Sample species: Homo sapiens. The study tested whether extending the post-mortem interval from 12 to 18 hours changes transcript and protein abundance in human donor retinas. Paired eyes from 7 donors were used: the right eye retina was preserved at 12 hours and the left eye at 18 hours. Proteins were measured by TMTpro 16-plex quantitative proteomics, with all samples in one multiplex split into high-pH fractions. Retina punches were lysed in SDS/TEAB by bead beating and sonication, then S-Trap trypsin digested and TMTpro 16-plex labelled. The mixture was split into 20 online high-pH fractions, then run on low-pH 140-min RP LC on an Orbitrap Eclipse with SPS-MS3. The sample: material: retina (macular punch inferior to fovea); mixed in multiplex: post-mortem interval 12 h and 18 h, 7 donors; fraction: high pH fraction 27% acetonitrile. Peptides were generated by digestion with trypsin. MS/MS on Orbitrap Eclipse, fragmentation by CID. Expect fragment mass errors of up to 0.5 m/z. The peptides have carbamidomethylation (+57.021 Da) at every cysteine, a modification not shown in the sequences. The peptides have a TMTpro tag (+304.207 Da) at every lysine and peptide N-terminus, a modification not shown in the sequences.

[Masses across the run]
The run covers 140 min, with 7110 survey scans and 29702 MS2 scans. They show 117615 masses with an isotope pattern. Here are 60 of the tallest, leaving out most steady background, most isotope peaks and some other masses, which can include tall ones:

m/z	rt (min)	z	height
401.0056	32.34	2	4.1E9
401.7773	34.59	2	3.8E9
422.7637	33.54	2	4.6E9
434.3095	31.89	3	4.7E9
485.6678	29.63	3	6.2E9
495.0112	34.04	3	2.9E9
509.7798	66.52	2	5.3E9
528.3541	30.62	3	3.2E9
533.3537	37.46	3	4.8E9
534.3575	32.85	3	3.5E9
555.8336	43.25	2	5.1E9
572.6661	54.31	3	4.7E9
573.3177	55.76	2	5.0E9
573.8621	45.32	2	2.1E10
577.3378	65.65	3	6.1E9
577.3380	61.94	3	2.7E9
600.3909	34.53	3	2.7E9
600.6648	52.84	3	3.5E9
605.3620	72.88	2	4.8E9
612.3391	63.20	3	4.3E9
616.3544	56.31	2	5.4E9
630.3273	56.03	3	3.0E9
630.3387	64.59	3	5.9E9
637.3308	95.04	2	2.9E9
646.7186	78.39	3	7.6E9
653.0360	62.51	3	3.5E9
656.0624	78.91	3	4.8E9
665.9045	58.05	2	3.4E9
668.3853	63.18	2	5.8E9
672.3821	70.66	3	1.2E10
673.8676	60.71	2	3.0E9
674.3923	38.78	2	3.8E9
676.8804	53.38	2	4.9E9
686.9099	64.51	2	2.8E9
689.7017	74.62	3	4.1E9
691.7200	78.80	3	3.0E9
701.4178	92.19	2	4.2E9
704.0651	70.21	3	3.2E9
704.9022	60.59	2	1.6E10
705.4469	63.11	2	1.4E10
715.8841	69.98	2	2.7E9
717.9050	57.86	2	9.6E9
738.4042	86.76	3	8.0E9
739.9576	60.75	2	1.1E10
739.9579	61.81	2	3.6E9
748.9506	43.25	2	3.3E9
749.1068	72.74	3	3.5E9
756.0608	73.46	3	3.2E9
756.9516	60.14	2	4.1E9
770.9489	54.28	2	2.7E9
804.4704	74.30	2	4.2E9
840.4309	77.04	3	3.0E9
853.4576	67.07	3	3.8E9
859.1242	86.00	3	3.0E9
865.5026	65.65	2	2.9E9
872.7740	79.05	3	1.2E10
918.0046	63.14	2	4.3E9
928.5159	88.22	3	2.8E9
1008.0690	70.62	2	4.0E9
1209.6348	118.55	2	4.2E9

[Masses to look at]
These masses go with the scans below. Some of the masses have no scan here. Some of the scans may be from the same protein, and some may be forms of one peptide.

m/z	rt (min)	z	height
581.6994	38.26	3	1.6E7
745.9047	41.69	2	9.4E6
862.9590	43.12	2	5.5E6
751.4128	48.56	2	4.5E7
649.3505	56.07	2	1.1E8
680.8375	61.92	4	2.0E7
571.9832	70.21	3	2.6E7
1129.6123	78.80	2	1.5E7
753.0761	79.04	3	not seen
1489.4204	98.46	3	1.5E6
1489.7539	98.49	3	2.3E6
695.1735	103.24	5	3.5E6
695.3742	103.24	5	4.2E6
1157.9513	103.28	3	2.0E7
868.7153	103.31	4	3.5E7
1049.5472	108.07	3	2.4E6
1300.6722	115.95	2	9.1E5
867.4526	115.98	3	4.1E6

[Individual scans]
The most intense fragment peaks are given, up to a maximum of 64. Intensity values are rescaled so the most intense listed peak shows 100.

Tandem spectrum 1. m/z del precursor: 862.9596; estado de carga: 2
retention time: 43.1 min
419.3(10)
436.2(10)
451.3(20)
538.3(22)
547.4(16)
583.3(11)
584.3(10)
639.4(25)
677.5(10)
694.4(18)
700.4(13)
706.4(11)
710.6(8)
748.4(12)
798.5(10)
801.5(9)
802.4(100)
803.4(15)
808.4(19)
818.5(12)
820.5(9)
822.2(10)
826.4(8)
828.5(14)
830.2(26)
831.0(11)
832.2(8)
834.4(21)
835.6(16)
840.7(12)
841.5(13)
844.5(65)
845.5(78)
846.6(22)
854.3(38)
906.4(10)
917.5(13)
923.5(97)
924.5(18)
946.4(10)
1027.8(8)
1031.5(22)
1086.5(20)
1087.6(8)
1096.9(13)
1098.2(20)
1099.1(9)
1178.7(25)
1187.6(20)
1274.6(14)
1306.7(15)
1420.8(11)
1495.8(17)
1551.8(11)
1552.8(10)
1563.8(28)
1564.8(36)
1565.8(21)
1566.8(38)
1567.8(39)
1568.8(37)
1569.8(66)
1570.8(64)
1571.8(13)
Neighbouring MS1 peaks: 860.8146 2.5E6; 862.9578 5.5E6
Candidates:
- NQFNDYTSK	99%
Identified fragments:
419.3 b_1
451.3 y_1
538.3 y_2
547.4 b_2
639.4 y_3
677.5 b_3-NH3
694.4 b_3
802.4 y_4
803.4 y_4 isotope
808.4 b_4
854.3 precursor-H2O 2+
906.4 b_5-NH3
917.5 y_5
923.5 b_5
924.5 b_5 isotope
1031.5 y_6
1086.5 b_6
1087.6 b_6 isotope
1178.7 y_7
1187.6 b_7
1274.6 b_8
1306.7 y_8

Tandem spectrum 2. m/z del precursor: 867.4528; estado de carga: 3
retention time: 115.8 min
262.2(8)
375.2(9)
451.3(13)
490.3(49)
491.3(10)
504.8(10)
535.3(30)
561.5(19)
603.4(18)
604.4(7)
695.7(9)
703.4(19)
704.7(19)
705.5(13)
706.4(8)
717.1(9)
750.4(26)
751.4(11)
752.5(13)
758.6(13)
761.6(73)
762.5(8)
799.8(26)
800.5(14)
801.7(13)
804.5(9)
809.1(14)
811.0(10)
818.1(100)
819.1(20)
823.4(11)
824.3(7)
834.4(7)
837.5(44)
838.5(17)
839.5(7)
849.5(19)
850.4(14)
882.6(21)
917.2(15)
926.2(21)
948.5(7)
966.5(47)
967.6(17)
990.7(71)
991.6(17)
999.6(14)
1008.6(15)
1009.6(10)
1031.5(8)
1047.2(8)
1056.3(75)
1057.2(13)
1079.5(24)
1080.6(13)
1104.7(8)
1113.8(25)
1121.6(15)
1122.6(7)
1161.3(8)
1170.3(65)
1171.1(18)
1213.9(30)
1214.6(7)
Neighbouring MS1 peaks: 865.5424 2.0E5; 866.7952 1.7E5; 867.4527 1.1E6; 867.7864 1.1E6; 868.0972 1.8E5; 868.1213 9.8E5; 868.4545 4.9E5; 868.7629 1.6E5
Candidates:
- TEPATGFIDGDLIESFLDISR	99%
Identified fragments:
262.2 y_2
375.2 y_3
490.3 y_4
491.3 y_4 isotope
535.3 b_2
603.4 y_5
703.4 b_4
750.4 y_6
751.4 y_6 isotope
752.5 b_12-H2O 2+
761.6 b_12 2+
804.5 b_5
809.1 b_13-H2O 2+
818.1 b_13 2+
837.5 y_7
838.5 y_7 isotope
882.6 b_14 2+
917.2 b_15-H2O 2+
926.2 b_15 2+
948.5 y_8-H2O
966.5 y_8
967.6 y_8 isotope
990.7 b_16-H2O 2+
999.6 b_16 2+
1008.6 b_7
1009.6 b_7 isotope
1047.2 b_17-H2O 2+
1056.3 b_17 2+
1079.5 y_9
1080.6 y_9 isotope
1104.7 b_18-H2O 2+
1113.8 b_18 2+
1121.6 b_8
1122.6 b_8 isotope
1161.3 b_19-H2O 2+
1170.3 b_19 2+
1213.9 b_20 2+

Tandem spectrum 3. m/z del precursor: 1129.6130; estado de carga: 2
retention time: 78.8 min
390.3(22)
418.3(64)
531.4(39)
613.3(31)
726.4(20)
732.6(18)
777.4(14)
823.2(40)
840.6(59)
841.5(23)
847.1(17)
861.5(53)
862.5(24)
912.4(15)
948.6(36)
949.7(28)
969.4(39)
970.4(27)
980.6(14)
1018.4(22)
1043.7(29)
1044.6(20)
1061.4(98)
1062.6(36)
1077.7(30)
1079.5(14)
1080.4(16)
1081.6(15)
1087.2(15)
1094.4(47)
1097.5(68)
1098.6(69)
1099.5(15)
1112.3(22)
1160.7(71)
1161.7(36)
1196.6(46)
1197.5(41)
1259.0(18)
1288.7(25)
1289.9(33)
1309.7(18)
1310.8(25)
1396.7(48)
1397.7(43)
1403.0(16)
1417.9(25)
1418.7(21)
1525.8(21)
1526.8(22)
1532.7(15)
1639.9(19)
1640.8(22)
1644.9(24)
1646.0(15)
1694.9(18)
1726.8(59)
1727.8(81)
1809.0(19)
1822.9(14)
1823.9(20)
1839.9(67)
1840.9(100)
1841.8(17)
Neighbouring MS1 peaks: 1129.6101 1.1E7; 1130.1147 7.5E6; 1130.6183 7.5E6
Candidates:
- ILSNESLVQENLYFQR isolated at M+1	98%
Identified fragments:
390.3 a_1
418.3 b_1
531.4 b_2
613.3 y_4
726.4 y_5
732.6 b_4
840.6 y_6
841.5 y_6 isotope
861.5 b_5
862.5 b_5 isotope
948.6 b_6
949.7 b_6 isotope
969.4 y_7
970.4 y_7 isotope
1043.7 b_7-H2O
1079.5 y_8-H2O
1080.4 y_8-NH3
1097.5 y_8
1160.7 b_8
1161.7 b_8 isotope
1196.6 y_9
1197.5 y_9 isotope
1288.7 b_9
1309.7 y_10
1396.7 y_11
1397.7 y_11 isotope
1417.9 b_10
1418.7 b_10 isotope
1525.8 y_12
1526.8 y_12 isotope
1639.9 y_13
1640.8 y_13 isotope
1644.9 b_12
1646.0 b_12 isotope
1726.8 y_14
1822.9 y_15-NH3
1823.9 y_15-NH3 isotope
1839.9 y_15

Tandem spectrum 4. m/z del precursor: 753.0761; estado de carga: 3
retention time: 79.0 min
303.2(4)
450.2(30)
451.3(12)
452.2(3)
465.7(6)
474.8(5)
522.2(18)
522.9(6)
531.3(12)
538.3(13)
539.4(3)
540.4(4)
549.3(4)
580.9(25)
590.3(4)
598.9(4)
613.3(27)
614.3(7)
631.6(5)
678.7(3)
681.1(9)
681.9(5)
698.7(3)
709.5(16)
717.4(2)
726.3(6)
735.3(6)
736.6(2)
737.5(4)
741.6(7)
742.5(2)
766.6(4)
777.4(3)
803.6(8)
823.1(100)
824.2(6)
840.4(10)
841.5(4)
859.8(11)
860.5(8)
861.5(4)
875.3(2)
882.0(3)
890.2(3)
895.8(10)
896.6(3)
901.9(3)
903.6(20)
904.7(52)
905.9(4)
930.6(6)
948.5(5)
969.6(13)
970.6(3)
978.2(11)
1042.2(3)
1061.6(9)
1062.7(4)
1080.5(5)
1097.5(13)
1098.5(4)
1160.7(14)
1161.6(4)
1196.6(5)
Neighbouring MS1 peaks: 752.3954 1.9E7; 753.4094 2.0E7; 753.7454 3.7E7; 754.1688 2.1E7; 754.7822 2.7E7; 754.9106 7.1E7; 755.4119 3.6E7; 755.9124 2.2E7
Candidates:
- ILSNESLVQENLYFQR	99%
Identified fragments:
303.2 y_2
450.2 y_3
451.3 y_3 isotope
531.3 b_2
549.3 y_8 2+
580.9 b_8 2+
598.9 y_9 2+
613.3 y_4
614.3 y_4 isotope
709.5 b_10 2+
726.3 y_5
766.6 b_11 2+
823.1 b_12 2+
840.4 y_6
841.5 y_6 isotope
895.8 b_13-H2O 2+
904.7 b_13 2+
930.6 b_6-H2O
948.5 b_6
969.6 y_7
970.6 y_7 isotope
978.2 b_14 2+
1042.2 b_15 2+
1061.6 b_7
1062.7 b_7 isotope
1080.5 y_8-NH3
1097.5 y_8
1098.5 y_8 isotope
1160.7 b_8
1161.6 b_8 isotope
1196.6 y_9

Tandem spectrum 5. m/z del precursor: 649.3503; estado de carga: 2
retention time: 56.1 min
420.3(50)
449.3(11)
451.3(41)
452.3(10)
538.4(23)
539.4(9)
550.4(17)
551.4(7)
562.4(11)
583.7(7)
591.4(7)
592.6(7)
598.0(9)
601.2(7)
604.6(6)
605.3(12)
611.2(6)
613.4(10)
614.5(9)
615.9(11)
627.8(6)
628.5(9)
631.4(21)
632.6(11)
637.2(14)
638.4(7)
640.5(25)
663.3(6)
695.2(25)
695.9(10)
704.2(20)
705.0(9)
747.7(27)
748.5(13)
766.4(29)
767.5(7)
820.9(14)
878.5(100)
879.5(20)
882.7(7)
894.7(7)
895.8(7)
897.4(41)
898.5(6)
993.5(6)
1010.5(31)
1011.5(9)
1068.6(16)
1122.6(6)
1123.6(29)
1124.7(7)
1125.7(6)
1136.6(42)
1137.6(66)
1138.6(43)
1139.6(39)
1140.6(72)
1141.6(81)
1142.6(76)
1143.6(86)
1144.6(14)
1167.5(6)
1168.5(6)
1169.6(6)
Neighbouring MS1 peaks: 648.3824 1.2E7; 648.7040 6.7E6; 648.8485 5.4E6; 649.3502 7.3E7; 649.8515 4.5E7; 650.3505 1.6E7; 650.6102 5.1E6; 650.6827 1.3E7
Candidates:
- DMSQMILR	99%
Identified fragments:
420.3 b_1
640.5 precursor-H2O 2+
766.4 b_4
767.5 b_4 isotope
878.5 y_7
879.5 y_7 isotope
897.4 b_5
898.5 b_5 isotope
993.5 b_6-NH3
1010.5 b_6
1011.5 b_6 isotope
1123.6 b_7
1124.7 b_7 isotope

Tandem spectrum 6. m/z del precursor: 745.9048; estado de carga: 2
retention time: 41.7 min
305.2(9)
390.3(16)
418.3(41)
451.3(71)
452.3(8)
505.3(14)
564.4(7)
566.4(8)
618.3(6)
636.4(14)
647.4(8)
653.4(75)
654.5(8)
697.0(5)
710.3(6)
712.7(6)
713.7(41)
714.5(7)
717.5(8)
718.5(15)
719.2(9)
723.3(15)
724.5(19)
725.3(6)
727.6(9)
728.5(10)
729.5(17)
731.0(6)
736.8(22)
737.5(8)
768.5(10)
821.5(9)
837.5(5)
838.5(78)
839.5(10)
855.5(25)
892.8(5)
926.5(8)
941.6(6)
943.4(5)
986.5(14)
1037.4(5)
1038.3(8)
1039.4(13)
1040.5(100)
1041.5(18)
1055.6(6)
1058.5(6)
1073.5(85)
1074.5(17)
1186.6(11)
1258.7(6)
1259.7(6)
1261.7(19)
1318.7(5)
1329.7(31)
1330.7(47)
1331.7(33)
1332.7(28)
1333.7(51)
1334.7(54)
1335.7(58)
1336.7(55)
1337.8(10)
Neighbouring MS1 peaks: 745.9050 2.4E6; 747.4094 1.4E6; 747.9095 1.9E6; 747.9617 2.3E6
Candidates:
- ISMSDSDK	99%
Identified fragments:
390.3 a_1
418.3 b_1
451.3 y_1
452.3 y_1 isotope
505.3 b_2
566.4 y_2
618.3 b_3-H2O
636.4 b_3
653.4 y_3
654.5 y_3 isotope
723.3 b_4
736.8 precursor-H2O 2+
768.5 y_4
837.5 y_5-H2O
838.5 b_5
839.5 b_5 isotope
855.5 y_5
986.5 y_6
1040.5 b_7
1041.5 b_7 isotope
1055.6 y_7-H2O
1073.5 y_7
1074.5 y_7 isotope

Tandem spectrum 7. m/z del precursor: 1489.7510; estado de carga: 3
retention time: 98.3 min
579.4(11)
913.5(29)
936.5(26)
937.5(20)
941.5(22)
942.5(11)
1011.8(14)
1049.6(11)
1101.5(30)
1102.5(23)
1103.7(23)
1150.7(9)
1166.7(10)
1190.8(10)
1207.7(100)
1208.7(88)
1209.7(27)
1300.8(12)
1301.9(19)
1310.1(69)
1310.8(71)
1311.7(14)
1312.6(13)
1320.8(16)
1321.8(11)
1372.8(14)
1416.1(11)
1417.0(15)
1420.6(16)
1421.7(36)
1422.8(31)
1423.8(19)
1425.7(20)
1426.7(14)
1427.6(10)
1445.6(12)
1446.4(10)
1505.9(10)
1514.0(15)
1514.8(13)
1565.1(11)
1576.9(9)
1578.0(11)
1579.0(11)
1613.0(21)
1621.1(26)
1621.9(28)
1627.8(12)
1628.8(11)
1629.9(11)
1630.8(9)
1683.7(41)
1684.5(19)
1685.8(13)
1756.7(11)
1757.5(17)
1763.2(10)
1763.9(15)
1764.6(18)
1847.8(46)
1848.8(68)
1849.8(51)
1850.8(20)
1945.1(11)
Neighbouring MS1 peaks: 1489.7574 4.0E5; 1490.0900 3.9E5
Candidates:
- EVNYMCPLN[Deamidated]SDGYPDSLALANNSTLTIGTIDEIQK isolated at M+1	45%
- EVN[Deamidated]YMCPLNSDGYPDSLALANNSTLTIGTIDEIQK isolated at M+1	25%
- EVNYMCPLNSDGYPDSLALANN[Deamidated]STLTIGTIDEIQK isolated at M+1	5%
- EVNYMCPLNSDGYPDSLALAN[Deamidated]NSTLTIGTIDEIQK isolated at M+1	5%
Identified fragments under the best match:
579.4 y_2
913.5 a_5
936.5 y_5
937.5 y_5 isotope
941.5 b_5
942.5 b_5 isotope
1011.8 y_16 2+
1049.6 y_6
1101.5 b_6
1102.5 b_6 isotope
1103.7 y_18 2+
1150.7 y_7
1166.7 b_18 2+
1207.7 y_8
1208.7 y_8 isotope
1300.8 y_22-H2O 2+
1310.1 y_22 2+
1320.8 y_9
1321.8 y_9 isotope
1372.8 b_22 2+
1416.1 b_23 2+
1421.7 y_10
1422.8 y_10 isotope
1683.7 y_29 2+
1685.8 b_12
1763.2 y_30 2+
1848.8 b_13
1849.8 b_13 isotope

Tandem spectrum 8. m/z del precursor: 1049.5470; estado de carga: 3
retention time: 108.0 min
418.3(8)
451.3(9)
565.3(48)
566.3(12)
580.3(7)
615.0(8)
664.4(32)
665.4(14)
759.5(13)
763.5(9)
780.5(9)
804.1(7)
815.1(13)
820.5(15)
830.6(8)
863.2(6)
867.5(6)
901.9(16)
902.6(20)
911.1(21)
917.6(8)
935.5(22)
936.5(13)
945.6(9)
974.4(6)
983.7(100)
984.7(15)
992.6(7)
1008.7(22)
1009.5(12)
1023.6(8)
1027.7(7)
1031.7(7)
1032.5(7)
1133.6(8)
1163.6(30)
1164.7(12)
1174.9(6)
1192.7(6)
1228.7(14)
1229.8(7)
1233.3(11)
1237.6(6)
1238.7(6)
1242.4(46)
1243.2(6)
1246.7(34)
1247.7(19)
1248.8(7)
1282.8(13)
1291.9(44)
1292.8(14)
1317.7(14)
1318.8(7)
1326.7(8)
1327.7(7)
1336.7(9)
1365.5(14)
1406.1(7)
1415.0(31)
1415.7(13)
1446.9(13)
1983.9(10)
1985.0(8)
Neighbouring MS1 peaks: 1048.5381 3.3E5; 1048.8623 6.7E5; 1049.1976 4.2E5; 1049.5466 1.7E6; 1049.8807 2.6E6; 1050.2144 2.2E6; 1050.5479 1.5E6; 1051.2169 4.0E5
Candidates:
- VELLGETSIAECLTYLDN[Deamidated]GVVFVGSR	40%
Identified fragments:
418.3 y_4
565.3 y_5
566.3 y_5 isotope
664.4 y_6
665.4 y_6 isotope
759.5 b_4
763.5 y_7
820.5 y_8
901.9 b_14-H2O 2+
911.1 b_14 2+
917.6 a_6 or y_9-H2O
935.5 y_9
936.5 y_9 isotope
945.6 b_6
983.7 b_15-H2O 2+
992.6 b_15 2+
1032.5 y_10-H2O
1133.6 b_8
1163.6 y_11
1164.7 y_11 isotope
1192.7 b_19 2+
1228.7 b_9-H2O
1229.8 b_9-H2O isotope
1233.3 b_20-H2O 2+
1242.4 b_20 2+
1246.7 b_9
1247.7 b_9 isotope
1282.8 b_21-H2O 2+
1291.9 b_21 2+
1317.7 b_10
1318.8 b_10 isotope
1326.7 y_12
1327.7 y_12 isotope
1365.5 b_22 2+
1415.0 b_23 2+
1446.9 b_11
1983.9 b_15
1985.0 b_15 isotope

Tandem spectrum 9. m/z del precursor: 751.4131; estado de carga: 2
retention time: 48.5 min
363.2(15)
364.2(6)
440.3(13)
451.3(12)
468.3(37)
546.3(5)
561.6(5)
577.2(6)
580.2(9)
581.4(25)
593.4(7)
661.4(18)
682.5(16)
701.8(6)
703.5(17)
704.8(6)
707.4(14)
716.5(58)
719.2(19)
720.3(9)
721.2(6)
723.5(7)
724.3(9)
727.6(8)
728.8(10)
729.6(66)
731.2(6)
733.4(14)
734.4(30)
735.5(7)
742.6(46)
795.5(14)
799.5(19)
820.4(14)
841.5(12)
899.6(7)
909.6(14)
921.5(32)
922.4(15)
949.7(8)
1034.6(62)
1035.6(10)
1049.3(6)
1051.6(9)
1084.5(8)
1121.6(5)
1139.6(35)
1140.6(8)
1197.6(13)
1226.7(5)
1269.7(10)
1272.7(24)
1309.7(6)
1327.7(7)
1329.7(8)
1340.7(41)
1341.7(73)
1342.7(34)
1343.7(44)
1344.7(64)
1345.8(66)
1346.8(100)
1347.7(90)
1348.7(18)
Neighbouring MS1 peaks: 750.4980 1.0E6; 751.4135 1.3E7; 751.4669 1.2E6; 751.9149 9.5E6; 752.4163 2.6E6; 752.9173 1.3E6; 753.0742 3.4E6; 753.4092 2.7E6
Candidates:
- YLTLNTESTR	99%
Identified fragments:
363.2 y_3
440.3 a_1
468.3 b_1
581.4 b_2
593.4 y_5
682.5 b_3
707.4 y_6
742.6 precursor-H2O 2+
795.5 b_4
820.4 y_7
909.6 b_5
921.5 y_8
922.4 y_8 isotope
1034.6 y_9
1035.6 y_9 isotope
1121.6 b_7-H2O
1139.6 b_7
1140.6 b_7 isotope
1226.7 b_8
1309.7 b_9-H2O
1327.7 b_9

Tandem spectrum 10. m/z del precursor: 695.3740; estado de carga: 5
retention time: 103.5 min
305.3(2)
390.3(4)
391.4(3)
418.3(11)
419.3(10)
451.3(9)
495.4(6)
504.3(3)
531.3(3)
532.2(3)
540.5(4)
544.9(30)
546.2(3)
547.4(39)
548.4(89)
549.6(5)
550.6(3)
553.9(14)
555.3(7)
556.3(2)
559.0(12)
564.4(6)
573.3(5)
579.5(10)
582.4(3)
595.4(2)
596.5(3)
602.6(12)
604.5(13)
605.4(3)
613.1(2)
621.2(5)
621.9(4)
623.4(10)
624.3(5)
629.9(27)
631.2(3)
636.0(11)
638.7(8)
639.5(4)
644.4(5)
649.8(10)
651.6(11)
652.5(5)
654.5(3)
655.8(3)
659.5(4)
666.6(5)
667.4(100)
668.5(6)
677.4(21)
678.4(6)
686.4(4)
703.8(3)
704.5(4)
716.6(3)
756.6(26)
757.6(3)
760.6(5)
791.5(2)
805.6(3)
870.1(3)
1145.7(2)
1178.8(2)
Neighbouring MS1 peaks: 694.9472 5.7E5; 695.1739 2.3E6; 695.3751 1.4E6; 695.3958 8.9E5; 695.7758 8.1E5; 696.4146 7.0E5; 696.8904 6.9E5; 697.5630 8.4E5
Candidates:
- EPLFESVTSLDSFGNLEVSPPVTVN[Deamidated]GK isolated at M+1	35%
Identified fragments:
451.3 y_1
531.3 b_2
553.9 b_7 2+
559.0 y_8 2+
602.6 y_9 2+
604.5 b_8 2+
623.4 y_3
624.3 y_3 isotope
644.4 b_3
791.5 b_4

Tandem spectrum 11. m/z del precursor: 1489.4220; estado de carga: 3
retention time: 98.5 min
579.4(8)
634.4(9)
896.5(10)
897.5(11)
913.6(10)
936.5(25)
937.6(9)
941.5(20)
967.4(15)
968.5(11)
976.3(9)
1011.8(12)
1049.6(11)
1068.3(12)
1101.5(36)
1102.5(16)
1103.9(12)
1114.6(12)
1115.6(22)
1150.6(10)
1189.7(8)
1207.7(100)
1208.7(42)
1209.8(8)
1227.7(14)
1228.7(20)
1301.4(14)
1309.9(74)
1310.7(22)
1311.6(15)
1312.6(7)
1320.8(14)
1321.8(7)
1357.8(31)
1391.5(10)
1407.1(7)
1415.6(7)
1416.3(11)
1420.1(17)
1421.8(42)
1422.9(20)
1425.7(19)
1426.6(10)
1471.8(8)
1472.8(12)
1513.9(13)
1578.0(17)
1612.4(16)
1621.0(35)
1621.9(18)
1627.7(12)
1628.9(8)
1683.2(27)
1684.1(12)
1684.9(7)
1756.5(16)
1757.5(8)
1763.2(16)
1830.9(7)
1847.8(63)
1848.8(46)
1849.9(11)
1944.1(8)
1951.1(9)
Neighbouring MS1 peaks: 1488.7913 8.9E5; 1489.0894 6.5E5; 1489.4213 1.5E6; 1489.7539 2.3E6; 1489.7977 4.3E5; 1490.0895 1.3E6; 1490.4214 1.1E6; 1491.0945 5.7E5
Candidates:
- EVNYMCPLNSDGYPDSLALANNSTLTIGTIDEIQK isolated at M+1	98%
Identified fragments:
579.4 y_2
936.5 y_5
937.6 y_5 isotope
941.5 b_5
976.3 y_15 2+
1011.8 y_16 2+
1049.6 y_6
1068.3 y_17 2+
1101.5 b_6
1102.5 b_6 isotope
1103.9 y_18 2+
1150.6 y_7
1189.7 y_8-H2O
1207.7 y_8
1208.7 y_8 isotope
1309.9 y_22 2+
1320.8 y_9
1321.8 y_9 isotope
1391.5 y_23 2+
1415.6 b_23 2+
1420.1 y_24 2+
1421.8 y_10
1422.9 y_10 isotope
1425.7 b_9
1426.6 b_9 isotope
1513.9 b_25-H2O 2+
1578.0 y_27 2+
1621.0 b_27-H2O 2+
1627.7 b_11
1628.9 b_11 isotope
1683.2 y_29 2+
1756.5 b_30-H2O 2+
1763.2 y_30 2+
1830.9 b_13-NH3
1847.8 b_13
1848.8 b_13 isotope
1944.1 b_33 2+
1951.1 y_15

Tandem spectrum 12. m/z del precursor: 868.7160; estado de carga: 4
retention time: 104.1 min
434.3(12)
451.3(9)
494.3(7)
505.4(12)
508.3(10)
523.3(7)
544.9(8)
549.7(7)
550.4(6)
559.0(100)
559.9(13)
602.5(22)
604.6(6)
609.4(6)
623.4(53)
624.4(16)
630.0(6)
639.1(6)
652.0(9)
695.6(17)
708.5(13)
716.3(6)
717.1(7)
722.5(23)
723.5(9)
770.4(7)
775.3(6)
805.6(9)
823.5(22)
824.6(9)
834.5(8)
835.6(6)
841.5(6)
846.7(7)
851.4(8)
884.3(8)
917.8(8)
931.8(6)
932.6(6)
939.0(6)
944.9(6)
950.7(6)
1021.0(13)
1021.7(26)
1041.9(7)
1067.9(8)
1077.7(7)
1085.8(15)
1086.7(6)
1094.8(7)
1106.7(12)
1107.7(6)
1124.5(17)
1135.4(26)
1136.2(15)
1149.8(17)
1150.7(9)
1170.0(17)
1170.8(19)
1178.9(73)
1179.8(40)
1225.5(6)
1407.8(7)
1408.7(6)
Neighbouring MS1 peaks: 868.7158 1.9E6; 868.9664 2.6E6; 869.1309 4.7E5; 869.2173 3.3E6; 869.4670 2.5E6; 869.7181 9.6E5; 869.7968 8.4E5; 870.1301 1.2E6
Candidates:
- EPLFESVTSLDSFGNLEVSPPVTVN[Deamidated]GK	98%
Identified fragments:
434.3 b_1
451.3 y_1
508.3 y_2
559.0 y_8 2+
602.5 y_9 2+
623.4 y_3
624.4 y_3 isotope
652.0 y_10 2+
722.5 y_4
723.5 y_4 isotope
805.6 y_5-H2O or b_12 2+
823.5 y_5
824.6 y_5 isotope
1021.0 b_16 2+
1085.8 b_17 2+
1106.7 b_7
1107.7 b_7 isotope
1135.4 b_18 2+
1178.9 b_19 2+
1407.8 b_10
1408.7 b_10 isotope

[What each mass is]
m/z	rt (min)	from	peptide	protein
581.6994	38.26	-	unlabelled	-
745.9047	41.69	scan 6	ISMSDSDK	PADI2
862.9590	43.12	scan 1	NQFNDYTSK	BCHE
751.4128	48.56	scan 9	YLTLNTESTR	BCHE
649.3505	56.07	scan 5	DMSQMILR	PADI2
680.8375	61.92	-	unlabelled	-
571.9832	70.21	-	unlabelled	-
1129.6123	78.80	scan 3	ILSNESLVQENLYFQR isolated at M+1	PADI2
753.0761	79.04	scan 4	ILSNESLVQENLYFQR	PADI2
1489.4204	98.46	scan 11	EVNYMCPLNSDGYPDSLALANNSTLTIGTIDEIQK isolated at M+1	DDB1
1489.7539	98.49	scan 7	EVNYMCPLN[Deamidated]SDGYPDSLALANNSTLTIGTIDEIQK isolated at M+1 (uncertain)	DDB1
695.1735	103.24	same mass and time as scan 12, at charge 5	EPLFESVTSLDSFGNLEVSPPVTVN[Deamidated]GK	PADI2
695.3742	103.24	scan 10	EPLFESVTSLDSFGNLEVSPPVTVN[Deamidated]GK isolated at M+1 (only a guess)	PADI2, if the peptide is right
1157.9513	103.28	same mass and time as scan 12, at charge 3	EPLFESVTSLDSFGNLEVSPPVTVN[Deamidated]GK	PADI2
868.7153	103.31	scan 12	EPLFESVTSLDSFGNLEVSPPVTVN[Deamidated]GK	PADI2
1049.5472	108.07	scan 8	VELLGETSIAECLTYLDN[Deamidated]GVVFVGSR (only a guess)	DDB1, if the peptide is right
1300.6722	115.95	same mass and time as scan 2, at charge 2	TEPATGFIDGDLIESFLDISR	DDB1
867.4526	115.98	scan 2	TEPATGFIDGDLIESFLDISR	DDB1

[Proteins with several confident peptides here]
- Scans 1 and 9: 2 peptides of Cholinesterase (BCHE, P06276). These scans cover residues 528-537 and 587-595 of its 602 residues.
- Scans 2, 7 and 11: 2 peptides of DNA damage-binding protein 1 (DDB1, Q16531). These scans cover residues 675-709 and 1082-1102 of its 1140 residues. Scan 8 may belong here too.
- Scans 3, 4, 5, 6 and 12: 4 peptides of Protein-arginine deiminase type-2 (PADI2, Q9Y2J8). These scans cover residues 180-187, 204-211, 396-422 and 531-546 of its 665 residues. Scan 10 may belong here too.